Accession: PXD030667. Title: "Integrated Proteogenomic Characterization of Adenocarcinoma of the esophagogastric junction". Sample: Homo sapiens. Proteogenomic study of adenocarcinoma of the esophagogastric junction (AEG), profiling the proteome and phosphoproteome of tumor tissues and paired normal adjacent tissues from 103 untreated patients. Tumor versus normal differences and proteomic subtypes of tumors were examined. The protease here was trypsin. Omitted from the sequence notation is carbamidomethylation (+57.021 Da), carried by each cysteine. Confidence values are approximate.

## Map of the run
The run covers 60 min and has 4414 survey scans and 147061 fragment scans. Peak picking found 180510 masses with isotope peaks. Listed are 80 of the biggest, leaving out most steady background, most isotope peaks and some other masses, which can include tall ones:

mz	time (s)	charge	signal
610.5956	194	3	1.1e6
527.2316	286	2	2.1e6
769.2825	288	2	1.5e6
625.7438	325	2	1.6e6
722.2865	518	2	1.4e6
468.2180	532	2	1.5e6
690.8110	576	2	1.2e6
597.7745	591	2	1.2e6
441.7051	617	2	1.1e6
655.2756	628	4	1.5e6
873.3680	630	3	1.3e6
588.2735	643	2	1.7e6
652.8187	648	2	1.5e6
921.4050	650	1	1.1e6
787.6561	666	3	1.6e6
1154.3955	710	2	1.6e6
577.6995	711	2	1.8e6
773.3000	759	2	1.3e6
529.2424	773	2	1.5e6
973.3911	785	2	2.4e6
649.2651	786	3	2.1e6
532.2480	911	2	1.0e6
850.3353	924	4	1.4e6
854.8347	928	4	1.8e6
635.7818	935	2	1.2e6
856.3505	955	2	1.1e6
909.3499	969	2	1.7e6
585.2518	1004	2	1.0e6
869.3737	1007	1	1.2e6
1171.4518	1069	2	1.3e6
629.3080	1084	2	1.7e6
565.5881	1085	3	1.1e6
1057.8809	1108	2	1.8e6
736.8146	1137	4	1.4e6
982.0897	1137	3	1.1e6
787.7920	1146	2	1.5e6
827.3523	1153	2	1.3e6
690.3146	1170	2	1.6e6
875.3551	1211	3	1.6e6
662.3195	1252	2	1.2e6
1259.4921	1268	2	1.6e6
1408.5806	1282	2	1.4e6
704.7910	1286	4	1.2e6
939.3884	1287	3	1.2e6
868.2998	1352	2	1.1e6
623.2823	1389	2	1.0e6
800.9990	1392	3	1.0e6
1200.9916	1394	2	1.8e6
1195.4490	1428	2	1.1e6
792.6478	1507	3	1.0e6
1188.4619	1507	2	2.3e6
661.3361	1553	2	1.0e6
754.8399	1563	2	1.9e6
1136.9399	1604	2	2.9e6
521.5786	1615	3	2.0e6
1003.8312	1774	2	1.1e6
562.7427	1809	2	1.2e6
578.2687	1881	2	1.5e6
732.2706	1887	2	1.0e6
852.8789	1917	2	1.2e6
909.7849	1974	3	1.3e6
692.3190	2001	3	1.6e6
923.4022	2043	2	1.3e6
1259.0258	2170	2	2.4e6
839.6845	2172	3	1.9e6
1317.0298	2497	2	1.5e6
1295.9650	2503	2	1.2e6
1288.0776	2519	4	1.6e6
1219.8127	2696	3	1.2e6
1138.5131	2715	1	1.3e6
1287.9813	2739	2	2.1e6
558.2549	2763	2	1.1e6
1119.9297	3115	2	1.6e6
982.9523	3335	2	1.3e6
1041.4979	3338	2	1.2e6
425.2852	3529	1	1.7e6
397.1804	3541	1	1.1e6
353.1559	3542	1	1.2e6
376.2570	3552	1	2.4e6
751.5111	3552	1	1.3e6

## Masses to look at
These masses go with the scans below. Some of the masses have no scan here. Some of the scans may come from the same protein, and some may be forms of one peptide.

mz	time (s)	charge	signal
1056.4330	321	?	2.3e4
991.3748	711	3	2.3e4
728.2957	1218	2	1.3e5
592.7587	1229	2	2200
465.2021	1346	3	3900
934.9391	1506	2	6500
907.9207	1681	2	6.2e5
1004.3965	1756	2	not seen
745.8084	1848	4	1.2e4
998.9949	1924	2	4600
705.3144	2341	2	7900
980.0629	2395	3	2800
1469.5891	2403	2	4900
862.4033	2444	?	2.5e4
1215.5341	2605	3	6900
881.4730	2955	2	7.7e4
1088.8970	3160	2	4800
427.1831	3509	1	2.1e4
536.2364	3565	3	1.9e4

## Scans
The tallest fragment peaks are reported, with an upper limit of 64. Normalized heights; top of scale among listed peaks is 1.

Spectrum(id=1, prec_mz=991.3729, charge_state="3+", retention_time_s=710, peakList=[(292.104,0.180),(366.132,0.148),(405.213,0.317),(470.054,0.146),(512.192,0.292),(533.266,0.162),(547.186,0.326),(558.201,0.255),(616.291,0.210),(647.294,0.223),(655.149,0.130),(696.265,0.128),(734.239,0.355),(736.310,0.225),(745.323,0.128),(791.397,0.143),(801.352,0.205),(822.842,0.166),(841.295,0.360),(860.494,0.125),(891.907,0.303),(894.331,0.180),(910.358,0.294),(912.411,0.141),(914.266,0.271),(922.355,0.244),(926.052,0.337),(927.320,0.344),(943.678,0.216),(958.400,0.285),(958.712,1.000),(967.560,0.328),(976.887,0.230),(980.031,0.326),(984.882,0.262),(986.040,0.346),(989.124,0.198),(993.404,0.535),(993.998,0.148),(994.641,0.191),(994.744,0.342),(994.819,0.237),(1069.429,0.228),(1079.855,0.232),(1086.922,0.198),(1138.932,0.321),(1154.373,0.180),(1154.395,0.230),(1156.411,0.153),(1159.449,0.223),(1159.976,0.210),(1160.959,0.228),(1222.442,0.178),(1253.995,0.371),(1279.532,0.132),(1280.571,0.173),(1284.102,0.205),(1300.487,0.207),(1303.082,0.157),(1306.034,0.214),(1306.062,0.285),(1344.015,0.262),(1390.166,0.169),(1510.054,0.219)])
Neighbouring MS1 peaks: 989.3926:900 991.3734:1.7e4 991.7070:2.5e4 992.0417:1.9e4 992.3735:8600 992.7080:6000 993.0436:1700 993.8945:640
Identified fragments: -
Leading candidate: no peptide assigned

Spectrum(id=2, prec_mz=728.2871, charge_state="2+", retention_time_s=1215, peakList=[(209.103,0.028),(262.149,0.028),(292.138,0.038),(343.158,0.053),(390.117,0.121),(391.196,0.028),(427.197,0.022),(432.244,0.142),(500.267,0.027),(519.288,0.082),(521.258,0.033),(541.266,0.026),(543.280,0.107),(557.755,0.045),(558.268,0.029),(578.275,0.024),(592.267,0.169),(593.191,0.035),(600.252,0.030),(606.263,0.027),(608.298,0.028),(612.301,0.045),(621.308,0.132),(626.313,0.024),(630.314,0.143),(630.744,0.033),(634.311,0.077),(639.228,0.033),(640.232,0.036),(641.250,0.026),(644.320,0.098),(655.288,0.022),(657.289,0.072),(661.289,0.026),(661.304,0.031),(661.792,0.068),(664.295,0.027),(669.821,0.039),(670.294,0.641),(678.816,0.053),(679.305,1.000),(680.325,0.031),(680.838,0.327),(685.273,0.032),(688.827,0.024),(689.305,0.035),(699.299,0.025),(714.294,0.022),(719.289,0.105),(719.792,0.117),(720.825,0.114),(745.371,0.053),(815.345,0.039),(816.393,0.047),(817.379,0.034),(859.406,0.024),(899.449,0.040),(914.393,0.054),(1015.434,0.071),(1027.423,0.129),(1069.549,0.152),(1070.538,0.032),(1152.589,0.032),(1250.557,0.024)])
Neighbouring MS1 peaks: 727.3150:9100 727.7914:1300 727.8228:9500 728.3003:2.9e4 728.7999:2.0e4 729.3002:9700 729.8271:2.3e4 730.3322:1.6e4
Identified fragments:
  262.149 y2 +SR
  391.196 y3 +E
  519.288 y4 +K
  634.311 y5 +D
  914.393 y7 +S(ph)I
  1015.434 y8 +T
  557.755 y9^2 +V
  641.250 y10^2 +S(ph)
  592.267 y10-H3PO4^2
  343.158 b4-H3PO4
  679.305 precursor-H3PO4^2
  719.289 precursor-H2O^2
  719.792 precursor-NH3^2
Leading candidate: SSS(ph)VTS(ph)IDKESR
How sure: 95%

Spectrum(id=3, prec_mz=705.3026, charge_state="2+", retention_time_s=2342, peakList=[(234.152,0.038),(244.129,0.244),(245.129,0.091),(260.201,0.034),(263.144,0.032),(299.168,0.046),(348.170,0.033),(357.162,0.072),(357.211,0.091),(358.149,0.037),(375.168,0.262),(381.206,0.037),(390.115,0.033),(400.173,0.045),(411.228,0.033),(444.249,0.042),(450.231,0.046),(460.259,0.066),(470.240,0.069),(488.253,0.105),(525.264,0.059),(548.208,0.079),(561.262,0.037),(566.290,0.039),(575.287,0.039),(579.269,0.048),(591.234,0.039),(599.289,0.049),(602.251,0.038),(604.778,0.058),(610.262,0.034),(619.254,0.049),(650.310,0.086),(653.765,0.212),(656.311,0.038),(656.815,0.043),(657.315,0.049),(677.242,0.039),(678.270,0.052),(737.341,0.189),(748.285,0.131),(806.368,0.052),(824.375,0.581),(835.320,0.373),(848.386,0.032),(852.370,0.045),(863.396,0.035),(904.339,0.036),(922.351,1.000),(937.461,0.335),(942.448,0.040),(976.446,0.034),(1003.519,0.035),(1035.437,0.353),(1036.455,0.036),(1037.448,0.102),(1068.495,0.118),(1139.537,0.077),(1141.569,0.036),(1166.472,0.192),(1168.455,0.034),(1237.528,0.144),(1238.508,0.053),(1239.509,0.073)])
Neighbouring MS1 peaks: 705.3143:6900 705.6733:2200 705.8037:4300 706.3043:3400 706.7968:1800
Identified fragments:
  381.206 y3 +FSK
  548.208 y4 +S(ph)
  677.242 y5 +E
  748.285 y6 +A
  835.320 y7 +S
  922.351 y8 +S
  1035.437 y9 +L
  1166.472 y10 +M
  1237.528 y11 +A
  619.254 y11^2
  244.129 b3 +TAA
  375.168 b4 +M
  488.253 b5 +L
  575.287 b6 +S
  450.231 y4-H3PO4
  579.269 y5-H3PO4
  650.310 y6-H3PO4
  737.341 y7-H3PO4
  824.375 y8-H3PO4
  904.339 y8-H2O
  937.461 y9-H3PO4
  1068.495 y10-H3PO4
  1139.537 y11-H3PO4
  610.262 y11-H2O^2
  357.162 b4-H2O
  470.240 b5-H2O
  460.259 a5
  656.311 precursor-H3PO4^2
  245.129 internal ML
  656.815 precursor-H3PO4^2 13C
  657.315 precursor-H3PO4^2 13C2
Leading candidate: TAAMLSSAES(ph)FSK
How sure: 70%
Could also be: TAAMLSSAESFS(ph)K 30%

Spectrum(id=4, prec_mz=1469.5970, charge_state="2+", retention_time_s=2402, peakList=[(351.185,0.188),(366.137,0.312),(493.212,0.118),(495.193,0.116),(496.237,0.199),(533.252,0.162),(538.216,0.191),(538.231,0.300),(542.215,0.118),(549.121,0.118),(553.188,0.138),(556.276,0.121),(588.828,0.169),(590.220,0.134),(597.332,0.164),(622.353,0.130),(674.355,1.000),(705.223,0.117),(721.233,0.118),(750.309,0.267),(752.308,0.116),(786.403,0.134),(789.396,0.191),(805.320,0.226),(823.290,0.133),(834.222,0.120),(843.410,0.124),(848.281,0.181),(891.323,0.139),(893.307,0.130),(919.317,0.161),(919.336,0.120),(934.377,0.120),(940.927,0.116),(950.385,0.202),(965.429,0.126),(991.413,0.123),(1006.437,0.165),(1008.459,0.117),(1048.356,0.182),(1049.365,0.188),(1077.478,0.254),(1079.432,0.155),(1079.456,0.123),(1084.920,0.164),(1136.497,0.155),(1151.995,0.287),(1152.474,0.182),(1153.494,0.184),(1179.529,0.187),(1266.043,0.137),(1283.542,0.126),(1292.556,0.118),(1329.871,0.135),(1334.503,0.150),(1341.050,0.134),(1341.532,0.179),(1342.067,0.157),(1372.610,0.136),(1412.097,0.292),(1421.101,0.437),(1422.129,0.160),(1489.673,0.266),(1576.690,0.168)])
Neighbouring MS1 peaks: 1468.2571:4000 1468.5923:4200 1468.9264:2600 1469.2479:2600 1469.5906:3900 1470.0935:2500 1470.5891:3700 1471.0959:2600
Identified fragments:
  674.355 y7
  789.396 y8 +D
  1006.437 y10 +GC
  1077.478 y11 +A
  1489.673 y15
  1576.690 y16 +S
  1151.995 y23^2
  1341.050 y26^2 +PNS(ph)
  848.281 b8
  919.317 b9 +A
  1048.356 b10 +E
  538.231 b6-H3PO4
  750.309 b8-H3PO4
  950.385 b10-H3PO4
  1079.432 b11-H3PO4
  891.323 a9
  1049.365 b10 13C
Leading candidate: AGEPNS(ph)PDAEEANSPDVTAGCDPAGVHPP
How sure: 90%

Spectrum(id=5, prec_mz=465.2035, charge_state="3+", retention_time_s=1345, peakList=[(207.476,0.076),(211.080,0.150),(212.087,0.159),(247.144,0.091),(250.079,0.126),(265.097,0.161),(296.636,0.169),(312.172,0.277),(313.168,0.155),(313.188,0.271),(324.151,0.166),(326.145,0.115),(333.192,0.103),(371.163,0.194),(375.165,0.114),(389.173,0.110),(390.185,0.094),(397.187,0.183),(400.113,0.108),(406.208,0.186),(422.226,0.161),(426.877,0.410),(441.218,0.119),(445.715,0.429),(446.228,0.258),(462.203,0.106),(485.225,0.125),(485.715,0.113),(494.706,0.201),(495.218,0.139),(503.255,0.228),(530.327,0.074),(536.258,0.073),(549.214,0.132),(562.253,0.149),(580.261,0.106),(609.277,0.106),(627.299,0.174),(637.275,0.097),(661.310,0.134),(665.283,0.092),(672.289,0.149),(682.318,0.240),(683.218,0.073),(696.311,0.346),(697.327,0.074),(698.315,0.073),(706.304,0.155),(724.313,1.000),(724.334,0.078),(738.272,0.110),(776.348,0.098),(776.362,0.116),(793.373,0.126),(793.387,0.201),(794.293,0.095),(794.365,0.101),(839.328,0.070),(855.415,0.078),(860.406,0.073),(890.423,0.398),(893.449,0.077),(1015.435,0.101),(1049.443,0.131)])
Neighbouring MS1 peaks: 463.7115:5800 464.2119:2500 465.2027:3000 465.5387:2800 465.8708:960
Identified fragments:
  312.172 y2 +HR
  441.218 y3 +E
  627.299 y4 +W
  794.293 y5 +S(ph)
  494.706 y7^2 +PP
  406.208 b3 +KYN
  503.255 b4 +P
  609.277 y4-H2O
  696.311 y5-H3PO4
  793.373 y6-H3PO4
  397.187 y6-H3PO4^2
  890.423 y7-H3PO4
  445.715 y7-H3PO4^2
  389.173 b3-NH3
  855.415 b7-H3PO4
  375.165 internal YNP
Leading candidate: KYNPPS(ph)WEHR
How sure: 99%

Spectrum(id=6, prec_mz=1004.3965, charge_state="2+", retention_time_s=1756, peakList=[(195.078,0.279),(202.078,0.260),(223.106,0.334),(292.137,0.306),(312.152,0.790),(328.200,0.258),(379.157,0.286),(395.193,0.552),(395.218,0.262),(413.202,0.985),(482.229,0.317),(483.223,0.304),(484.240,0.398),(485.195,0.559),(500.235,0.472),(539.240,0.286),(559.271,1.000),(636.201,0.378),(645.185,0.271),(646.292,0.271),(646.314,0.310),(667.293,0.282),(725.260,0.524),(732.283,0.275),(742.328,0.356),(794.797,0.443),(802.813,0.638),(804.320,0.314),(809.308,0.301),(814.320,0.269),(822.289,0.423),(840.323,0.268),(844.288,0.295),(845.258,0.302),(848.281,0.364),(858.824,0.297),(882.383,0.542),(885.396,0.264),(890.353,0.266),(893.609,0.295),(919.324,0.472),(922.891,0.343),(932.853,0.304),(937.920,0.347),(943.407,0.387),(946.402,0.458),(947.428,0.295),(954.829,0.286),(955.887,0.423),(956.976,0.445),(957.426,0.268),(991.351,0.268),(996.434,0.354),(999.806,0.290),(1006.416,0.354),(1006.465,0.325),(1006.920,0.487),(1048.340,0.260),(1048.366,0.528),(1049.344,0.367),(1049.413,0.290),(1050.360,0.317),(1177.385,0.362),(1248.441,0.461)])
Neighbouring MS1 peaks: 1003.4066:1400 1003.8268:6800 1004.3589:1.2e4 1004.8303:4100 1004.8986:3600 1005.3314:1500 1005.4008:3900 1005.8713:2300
Compared with scan 4, the neutral mass is about 930.40 Da lighter. Recurring here: scan 4's b8, b9 and b10. Moved by the same mass: that scan's y15 to 559.271 (y6 here).
Identified fragments:
  559.271 y6
  646.314 y7 +S
  636.201 b6
  848.281 b8 +PD
  919.324 b9 +A
  1048.366 b10 +E
  1177.385 b11 +E
  1248.441 b12 +A
  742.328 y8-H2O
  943.407 y10-NH3
Leading candidate: AGEPNS(ph)PDAEEANSPDVTAG
How sure: 90%

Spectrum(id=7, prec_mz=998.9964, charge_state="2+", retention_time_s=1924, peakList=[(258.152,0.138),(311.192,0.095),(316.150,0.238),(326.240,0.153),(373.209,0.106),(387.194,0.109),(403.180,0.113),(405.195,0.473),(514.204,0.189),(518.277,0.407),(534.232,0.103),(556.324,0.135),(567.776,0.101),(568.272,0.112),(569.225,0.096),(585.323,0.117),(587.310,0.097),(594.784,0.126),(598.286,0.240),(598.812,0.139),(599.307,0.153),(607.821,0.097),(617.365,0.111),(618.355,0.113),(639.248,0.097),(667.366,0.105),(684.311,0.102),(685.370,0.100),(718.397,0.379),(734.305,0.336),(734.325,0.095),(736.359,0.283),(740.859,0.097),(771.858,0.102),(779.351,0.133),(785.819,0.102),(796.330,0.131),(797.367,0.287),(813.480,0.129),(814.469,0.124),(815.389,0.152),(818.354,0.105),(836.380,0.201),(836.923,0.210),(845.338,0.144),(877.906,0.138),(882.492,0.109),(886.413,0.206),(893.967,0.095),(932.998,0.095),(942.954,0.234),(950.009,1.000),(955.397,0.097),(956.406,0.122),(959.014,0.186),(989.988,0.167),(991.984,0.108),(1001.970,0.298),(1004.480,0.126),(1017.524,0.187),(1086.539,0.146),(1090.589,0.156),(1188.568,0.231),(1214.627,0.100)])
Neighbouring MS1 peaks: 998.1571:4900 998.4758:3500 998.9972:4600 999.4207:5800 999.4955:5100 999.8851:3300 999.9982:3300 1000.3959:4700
Identified fragments:
  405.195 y3 +EEK
  518.277 y4 +I
  718.397 y6 +TV
  1017.524 y9 +NGQ
  771.858 y13^2
  836.380 y14^2 +E
  326.240 b3 +IIV
  685.370 b6 +EET
  813.480 b7 +K
  387.194 y3-H2O
  1086.539 y10-H3PO4
  1214.627 y11-H3PO4
  607.821 y11-H3PO4^2
  836.923 y15-H3PO4^2
  667.366 b6-H2O
  882.492 b8-H3PO4
  950.009 precursor-H3PO4^2
  989.988 precursor-H2O^2
Leading candidate: IIVEETKS(ph)NGQTVIEEK
How sure: 99%

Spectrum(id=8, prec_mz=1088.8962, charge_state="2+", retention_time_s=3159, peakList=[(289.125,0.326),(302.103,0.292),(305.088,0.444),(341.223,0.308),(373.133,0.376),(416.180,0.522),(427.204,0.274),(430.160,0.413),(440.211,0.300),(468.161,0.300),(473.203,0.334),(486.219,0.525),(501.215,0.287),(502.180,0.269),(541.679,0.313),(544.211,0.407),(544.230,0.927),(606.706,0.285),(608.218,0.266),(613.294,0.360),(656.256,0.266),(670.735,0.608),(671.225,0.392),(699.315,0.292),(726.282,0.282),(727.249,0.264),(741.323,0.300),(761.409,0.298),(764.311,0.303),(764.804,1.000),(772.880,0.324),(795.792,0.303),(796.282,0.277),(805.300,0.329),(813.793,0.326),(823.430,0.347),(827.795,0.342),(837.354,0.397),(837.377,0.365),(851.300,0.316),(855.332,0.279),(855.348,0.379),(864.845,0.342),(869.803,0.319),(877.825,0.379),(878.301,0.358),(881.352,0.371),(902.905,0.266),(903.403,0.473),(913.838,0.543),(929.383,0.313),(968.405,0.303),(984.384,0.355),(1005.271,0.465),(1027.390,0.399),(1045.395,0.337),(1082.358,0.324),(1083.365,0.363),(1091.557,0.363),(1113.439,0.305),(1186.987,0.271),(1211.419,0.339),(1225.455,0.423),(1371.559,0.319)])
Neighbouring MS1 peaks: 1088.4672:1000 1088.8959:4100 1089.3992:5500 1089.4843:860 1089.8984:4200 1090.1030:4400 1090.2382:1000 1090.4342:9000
Identified fragments:
  837.354 y8
  1082.358 b10
  1211.419 b11 +E
  855.348 b9-H3PO4
  984.384 b10-H3PO4
  1113.439 b11-H3PO4
  1083.365 b10 13C
Leading candidate: ALGGEDS(ph)ENEEELGDEAMMA
How sure: 60%

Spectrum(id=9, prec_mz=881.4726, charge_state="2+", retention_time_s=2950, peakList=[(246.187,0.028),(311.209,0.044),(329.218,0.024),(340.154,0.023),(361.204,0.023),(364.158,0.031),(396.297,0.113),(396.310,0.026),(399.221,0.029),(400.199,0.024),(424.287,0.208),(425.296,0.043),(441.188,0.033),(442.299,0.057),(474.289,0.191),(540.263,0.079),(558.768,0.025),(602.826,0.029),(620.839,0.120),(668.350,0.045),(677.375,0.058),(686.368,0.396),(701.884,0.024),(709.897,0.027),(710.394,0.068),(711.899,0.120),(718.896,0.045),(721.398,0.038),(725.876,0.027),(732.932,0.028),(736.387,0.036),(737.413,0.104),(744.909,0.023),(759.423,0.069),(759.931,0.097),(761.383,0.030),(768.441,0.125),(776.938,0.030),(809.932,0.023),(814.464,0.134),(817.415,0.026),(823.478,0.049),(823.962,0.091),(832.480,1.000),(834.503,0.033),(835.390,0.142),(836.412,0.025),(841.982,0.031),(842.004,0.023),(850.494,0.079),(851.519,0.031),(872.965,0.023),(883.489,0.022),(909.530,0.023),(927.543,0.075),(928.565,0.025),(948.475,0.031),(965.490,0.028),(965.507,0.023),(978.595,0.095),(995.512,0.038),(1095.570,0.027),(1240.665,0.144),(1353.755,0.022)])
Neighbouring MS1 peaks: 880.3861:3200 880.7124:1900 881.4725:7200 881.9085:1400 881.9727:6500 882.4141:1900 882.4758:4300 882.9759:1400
Identified fragments:
  361.204 y3 +DVK
  474.289 y4 +L
  686.368 y6 +PD
  814.464 y7 +K
  927.543 y8 +L
  1240.665 y11 +PTD
  620.839 y11^2
  1353.755 y12 +L
  677.375 y12^2
  817.415 y14^2 +LS(ph)
  835.390 b7
  948.475 b8 +L
  668.350 y6-H2O
  399.221 y7-NH3^2
  909.530 y8-H2O
  711.899 y13-H3PO4^2
  768.441 y14-H3PO4^2
  311.209 b3-H3PO4
  424.287 b4-H3PO4
  737.413 b7-H3PO4
  850.494 b8-H3PO4
  978.595 b9-H3PO4
  709.897 b13-H3PO4^2
  759.423 b14-H3PO4^2
  832.480 precursor-H3PO4^2
  872.965 precursor-NH3^2
  540.263 internal PDLDV
  759.931 b14-H3PO4^2 13C
Leading candidate: KLS(ph)LPTDLKPDLDVK
How sure: 99%

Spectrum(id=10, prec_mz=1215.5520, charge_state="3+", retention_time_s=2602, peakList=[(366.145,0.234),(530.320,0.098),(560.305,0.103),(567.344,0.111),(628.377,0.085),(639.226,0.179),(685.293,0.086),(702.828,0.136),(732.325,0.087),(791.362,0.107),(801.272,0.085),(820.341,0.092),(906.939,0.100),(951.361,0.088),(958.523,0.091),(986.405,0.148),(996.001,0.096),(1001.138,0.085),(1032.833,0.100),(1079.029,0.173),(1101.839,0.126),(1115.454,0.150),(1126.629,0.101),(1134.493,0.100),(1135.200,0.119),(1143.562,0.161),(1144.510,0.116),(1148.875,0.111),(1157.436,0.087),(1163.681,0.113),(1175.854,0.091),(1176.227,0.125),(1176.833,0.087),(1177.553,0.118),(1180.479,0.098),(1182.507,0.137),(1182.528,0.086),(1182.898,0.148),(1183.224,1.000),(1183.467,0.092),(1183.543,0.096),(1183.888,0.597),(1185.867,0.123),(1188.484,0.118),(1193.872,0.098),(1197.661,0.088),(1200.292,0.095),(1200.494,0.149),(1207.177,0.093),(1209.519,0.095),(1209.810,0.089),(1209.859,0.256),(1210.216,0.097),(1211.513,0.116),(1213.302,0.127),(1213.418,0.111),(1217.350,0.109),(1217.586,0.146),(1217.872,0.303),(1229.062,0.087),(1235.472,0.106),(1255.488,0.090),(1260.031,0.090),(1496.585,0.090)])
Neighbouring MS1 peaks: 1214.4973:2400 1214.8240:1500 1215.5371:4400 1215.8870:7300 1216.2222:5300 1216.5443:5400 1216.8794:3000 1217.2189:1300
Identified fragments:
  958.523 y9
  1126.629 y11 +PA
  1197.661 y12 +A
  906.939 y17^2
  1229.062 y24^2
  1182.507 y33^3
  1188.484 b10
  1260.031 b23^2
  1182.898 precursor-H3PO4^3
  1209.519 precursor-H2O^3
  1209.859 precursor-NH3^3
Leading candidate: VEDATEREEEGDEGGQTHLS(ph)PTAPAPSAQLFAPK
How sure: 50%
Could also be: VEDATEREEEGDEGGQTHLSPT(ph)APAPSAQLFAPK 10%

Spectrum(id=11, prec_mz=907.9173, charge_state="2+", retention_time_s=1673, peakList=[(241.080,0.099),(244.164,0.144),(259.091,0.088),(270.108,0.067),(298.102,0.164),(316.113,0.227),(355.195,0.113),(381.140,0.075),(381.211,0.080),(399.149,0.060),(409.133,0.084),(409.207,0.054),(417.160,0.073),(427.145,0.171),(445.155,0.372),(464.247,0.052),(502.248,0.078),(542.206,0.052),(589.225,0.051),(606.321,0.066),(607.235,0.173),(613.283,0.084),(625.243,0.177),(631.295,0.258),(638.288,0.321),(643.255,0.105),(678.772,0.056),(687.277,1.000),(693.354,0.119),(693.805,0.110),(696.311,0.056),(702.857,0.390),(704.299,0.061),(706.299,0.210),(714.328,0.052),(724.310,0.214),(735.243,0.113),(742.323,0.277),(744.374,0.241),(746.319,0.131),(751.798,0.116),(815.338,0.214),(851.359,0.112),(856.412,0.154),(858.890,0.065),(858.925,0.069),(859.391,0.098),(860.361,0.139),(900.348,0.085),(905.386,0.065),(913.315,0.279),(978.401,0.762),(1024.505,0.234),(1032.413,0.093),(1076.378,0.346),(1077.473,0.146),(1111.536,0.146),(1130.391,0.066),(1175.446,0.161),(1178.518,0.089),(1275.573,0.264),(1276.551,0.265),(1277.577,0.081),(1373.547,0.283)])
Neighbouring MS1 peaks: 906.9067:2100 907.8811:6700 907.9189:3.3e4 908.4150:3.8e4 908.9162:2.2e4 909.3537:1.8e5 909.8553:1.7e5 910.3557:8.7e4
Identified fragments:
  631.295 y5
  856.412 y7 +PQ
  1024.505 y9 +PA
  1111.536 y10 +S
  702.857 y13^2 +PPV
  704.299 b6
  744.374 y14-H3PO4^2
  606.321 b6-H3PO4
  687.277 b6-NH3
  693.354 b7-H3PO4
  858.925 precursor-H3PO4^2
  355.195 internal VSPA
  381.211 internal PPVS
Leading candidate: TQT(ph)PPVSPAPQPTEER
How sure: 75%
Could also be: T(ph)QTPPVSPAPQPTEER 15%

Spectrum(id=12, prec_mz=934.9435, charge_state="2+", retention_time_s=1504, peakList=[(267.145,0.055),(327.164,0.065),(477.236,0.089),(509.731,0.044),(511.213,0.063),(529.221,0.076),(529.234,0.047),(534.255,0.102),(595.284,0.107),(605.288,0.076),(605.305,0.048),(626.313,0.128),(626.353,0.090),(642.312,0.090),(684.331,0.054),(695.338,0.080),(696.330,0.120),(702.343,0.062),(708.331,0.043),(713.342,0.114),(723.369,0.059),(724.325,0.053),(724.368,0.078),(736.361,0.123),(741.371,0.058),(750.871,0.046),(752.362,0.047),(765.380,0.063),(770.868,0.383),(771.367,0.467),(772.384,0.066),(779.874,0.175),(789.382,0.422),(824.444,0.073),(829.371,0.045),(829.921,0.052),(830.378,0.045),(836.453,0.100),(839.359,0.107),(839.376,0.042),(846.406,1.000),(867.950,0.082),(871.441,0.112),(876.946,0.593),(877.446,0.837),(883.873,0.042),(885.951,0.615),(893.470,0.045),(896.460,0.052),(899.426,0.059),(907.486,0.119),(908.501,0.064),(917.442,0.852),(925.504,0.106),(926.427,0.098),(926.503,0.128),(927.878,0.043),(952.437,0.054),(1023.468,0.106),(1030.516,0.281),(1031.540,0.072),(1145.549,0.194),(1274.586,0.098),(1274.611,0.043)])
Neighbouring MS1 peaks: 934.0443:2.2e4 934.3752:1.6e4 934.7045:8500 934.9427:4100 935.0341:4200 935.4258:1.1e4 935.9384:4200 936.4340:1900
Identified fragments:
  477.236 y5
  534.255 y6 +G
  605.305 y7 +A
  789.382 y9 +PS
  846.406 y10 +G
  917.442 y11 +A
  1030.516 y12 +L
  1145.549 y13 +D
  1274.586 y14 +E
  595.284 b5
  724.325 b6 +E
  839.359 b7 +D
  952.437 b8 +L
  1023.468 b9 +A
  771.367 y9-H2O
  829.371 y10-NH3
  899.426 y11-H2O
  736.361 y16-H3PO4^2
  779.874 y17-H3PO4^2
  626.353 b6-H3PO4
  741.371 b7-H3PO4
  925.504 b9-H3PO4
  839.376 b18-NH3^2
  696.330 a6
  885.951 precursor-H3PO4^2
  926.427 precursor-NH3^2
  830.378 y10-NH3 13C
Leading candidate: LVSS(ph)KEDLAGPSAGSGSAR
How sure: 90%
Could also be: LVS(ph)SKEDLAGPSAGSGSAR 10%

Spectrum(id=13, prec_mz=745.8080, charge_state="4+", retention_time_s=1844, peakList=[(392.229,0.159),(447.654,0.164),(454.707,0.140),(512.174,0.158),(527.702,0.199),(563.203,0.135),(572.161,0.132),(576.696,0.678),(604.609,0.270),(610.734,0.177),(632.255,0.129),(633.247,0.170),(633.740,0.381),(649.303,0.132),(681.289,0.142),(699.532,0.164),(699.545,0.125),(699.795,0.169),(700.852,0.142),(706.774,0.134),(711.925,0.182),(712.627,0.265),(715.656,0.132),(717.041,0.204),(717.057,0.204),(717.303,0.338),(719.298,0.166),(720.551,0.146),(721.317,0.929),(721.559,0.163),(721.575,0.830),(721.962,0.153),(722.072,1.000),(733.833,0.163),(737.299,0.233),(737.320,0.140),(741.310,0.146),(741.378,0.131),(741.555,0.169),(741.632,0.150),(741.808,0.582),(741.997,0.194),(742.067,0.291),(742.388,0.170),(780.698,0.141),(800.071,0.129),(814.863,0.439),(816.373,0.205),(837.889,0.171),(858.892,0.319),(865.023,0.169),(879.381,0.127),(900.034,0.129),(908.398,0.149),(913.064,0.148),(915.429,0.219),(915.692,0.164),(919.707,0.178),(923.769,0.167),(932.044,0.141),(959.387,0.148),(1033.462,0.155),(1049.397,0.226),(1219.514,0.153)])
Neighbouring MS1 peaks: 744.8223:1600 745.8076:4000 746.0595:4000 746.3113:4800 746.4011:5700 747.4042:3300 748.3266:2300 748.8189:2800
Identified fragments:
  814.863 y15^2
  741.997 y20^3
  717.057 y26^4
  447.654 b8^2
  512.174 b9^2 +E
  576.696 b10^2 +E
  633.247 b11^2 +L
  1049.397 b20^2
  733.833 y13-H2O^2
  527.702 b10-H3PO4^2
  699.795 b14-H3PO4^2
  721.317 precursor-H3PO4^4
  741.310 precursor-H2O^4
  741.555 precursor-NH3^4
  717.303 y26^4 13C
  721.575 precursor-H3PO4^4 13C
Leading candidate: DGSSKS(ph)DHEELSGSSTNLADHNPSSWR
How sure: 30%
Could also be: DGSS(ph)KSDHEELSGSSTNLADHNPSSWR 30%; DGS(ph)SKSDHEELSGSSTNLADHNPSSWR 25%

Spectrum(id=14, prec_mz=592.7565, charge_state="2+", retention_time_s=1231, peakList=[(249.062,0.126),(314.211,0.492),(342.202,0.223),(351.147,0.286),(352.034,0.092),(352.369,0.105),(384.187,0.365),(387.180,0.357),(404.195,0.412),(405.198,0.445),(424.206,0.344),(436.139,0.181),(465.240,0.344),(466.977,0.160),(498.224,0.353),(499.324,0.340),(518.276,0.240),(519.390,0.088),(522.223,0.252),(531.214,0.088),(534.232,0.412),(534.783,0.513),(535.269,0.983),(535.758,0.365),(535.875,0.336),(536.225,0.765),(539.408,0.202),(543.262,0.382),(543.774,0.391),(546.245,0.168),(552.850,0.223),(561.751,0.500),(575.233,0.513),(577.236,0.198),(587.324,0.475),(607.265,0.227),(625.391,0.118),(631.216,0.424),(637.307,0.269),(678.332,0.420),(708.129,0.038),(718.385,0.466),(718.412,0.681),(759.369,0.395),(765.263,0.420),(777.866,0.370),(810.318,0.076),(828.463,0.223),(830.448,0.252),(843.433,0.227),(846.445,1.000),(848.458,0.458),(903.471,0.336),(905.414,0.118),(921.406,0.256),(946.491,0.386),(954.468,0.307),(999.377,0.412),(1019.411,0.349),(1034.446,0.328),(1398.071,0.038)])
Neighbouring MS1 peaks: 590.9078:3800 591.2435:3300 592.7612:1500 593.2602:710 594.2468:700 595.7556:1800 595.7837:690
Compared with scan 7, this peptide measures about 812.48 Da lighter. Recurring here: scan 7's y3, y4 and y6.
Identified fragments:
  405.198 y3 +EEK
  518.276 y4 +I
  718.385 y6 +TV
  846.445 y7 +Q
  903.471 y8 +G
  387.180 y3-H2O
  543.774 precursor-H3PO4^2
Leading candidate: S(ph)NGQTVIEEK
How sure: 99%

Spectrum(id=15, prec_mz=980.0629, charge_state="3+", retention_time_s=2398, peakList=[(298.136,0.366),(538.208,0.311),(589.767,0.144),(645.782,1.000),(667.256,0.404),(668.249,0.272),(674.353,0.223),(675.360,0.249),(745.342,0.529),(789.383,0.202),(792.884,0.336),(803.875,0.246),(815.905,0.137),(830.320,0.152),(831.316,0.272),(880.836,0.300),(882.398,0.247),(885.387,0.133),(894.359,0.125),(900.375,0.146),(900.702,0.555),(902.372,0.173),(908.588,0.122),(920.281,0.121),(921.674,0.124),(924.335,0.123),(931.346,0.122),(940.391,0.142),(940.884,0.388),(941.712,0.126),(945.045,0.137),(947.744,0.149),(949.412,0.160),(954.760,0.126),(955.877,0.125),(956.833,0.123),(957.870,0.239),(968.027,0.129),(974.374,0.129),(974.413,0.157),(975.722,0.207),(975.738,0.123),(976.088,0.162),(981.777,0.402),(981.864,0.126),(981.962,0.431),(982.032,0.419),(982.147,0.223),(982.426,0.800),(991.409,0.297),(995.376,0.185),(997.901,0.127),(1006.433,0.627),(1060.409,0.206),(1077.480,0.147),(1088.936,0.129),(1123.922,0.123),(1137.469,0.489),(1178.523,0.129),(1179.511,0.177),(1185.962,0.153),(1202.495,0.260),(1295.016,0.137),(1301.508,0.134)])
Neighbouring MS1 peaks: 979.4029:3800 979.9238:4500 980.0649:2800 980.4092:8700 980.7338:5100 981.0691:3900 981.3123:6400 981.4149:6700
Same neutral mass as scan 4, in a different charge state and at about the same time. Recurring here: scan 4's y7, y8, y10 and y11.
Identified fragments:
  674.353 y7
  789.383 y8 +D
  949.412 y9 +C
  1006.433 y10 +G
  1077.480 y11 +A
  1178.523 y12 +T
  589.767 y12^2
  745.342 y15^2 +PDV
  894.359 y26^3
  974.374 precursor-NH3^3
Leading candidate: AGEPNS(ph)PDAEEANSPDVTAGCDPAGVHPP
How sure: 70%
Could also be: AGEPNSPDAEEANS(ph)PDVTAGCDPAGVHPP 20%

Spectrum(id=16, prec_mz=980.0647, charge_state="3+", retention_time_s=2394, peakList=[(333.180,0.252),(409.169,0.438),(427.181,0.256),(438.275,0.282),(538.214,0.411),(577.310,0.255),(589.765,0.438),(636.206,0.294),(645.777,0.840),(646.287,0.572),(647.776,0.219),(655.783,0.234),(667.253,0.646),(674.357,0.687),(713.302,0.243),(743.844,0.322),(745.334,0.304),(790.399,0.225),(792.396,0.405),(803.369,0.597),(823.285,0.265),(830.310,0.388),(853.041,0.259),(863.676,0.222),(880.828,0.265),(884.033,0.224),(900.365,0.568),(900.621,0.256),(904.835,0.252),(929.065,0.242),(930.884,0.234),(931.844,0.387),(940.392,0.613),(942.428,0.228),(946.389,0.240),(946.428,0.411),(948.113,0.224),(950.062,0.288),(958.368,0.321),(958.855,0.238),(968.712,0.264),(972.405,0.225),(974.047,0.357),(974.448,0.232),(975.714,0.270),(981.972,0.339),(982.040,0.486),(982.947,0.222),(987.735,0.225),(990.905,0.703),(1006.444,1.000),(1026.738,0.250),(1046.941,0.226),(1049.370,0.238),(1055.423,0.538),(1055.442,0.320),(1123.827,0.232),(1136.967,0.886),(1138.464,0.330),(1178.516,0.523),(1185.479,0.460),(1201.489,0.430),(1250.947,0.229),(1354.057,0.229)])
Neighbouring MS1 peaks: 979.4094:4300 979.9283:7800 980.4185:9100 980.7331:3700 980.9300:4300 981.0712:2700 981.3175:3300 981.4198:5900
Identified fragments:
  577.310 y6
  674.357 y7 +P
  1006.444 y10 +GCD
  1178.516 y12 +TA
  589.765 y12^2
  745.334 y15^2 +PDV
  636.206 b6
  974.047 precursor-H2O^3
Leading candidate: AGEPNS(ph)PDAEEANSPDVTAGCDPAGVHPP
How sure: 55%

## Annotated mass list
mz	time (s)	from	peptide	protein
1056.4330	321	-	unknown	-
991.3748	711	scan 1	unknown	-
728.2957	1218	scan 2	SSS(ph)VTS(ph)IDKESR	STXBP5
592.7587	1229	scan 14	S(ph)NGQTVIEEK	ARHGEF7 (or a close relative)
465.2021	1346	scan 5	KYNPPS(ph)WEHR	SBF1
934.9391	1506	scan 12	LVSS(ph)KEDLAGPSAGSGSAR (site uncertain)	RALGPS1
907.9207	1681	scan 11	TQT(ph)PPVSPAPQPTEER (site uncertain)	CTTN
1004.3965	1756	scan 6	AGEPNS(ph)PDAEEANSPDVTAG	NSUN2
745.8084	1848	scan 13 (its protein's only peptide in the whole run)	DGSSKS(ph)DHEELSGSSTNLADHNPSSWR (site uncertain)	MEIS2 (rests on one peptide)
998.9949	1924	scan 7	IIVEETKS(ph)NGQTVIEEK	ARHGEF7 (or a close relative)
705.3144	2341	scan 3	TAAMLSSAES(ph)FSK (site uncertain)	STXBP5
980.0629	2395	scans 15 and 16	AGEPNS(ph)PDAEEANSPDVTAGCDPAGVHPP (site uncertain)	NSUN2
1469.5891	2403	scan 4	AGEPNS(ph)PDAEEANSPDVTAGCDPAGVHPP	NSUN2
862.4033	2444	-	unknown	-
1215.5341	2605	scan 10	VEDATEREEEGDEGGQTHLS(ph)PTAPAPSAQLFAPK (uncertain)	SBF1, if the peptide is right
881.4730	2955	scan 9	KLS(ph)LPTDLKPDLDVK	STXBP5
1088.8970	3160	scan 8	ALGGEDS(ph)ENEEELGDEAMMA (uncertain)	MYBBP1A, if the peptide is right
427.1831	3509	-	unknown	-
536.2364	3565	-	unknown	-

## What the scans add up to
- Scans 2, 3 and 9: 3 peptides of Syntaxin-binding protein 5 (STXBP5, Q5T5C0). These scans cover residues 757-771, 780-791 and 1122-1134 of its 1151 residues.
- Scans 4, 6 and 15: 2 peptides of RNA cytosine C(5)-methyltransferase NSUN2 (NSUN2, Q08J23). These scans cover residues 738-766 of its 767 residues. Scan 16 may belong here too.
- Scans 7 and 14: 2 peptides of Isoform 1 of Rho guanine nucleotide exchange factor 7 (ARHGEF7, Q14155-1). These scans cover residues 572-588 of its 646 residues. Each could also come from a close relative.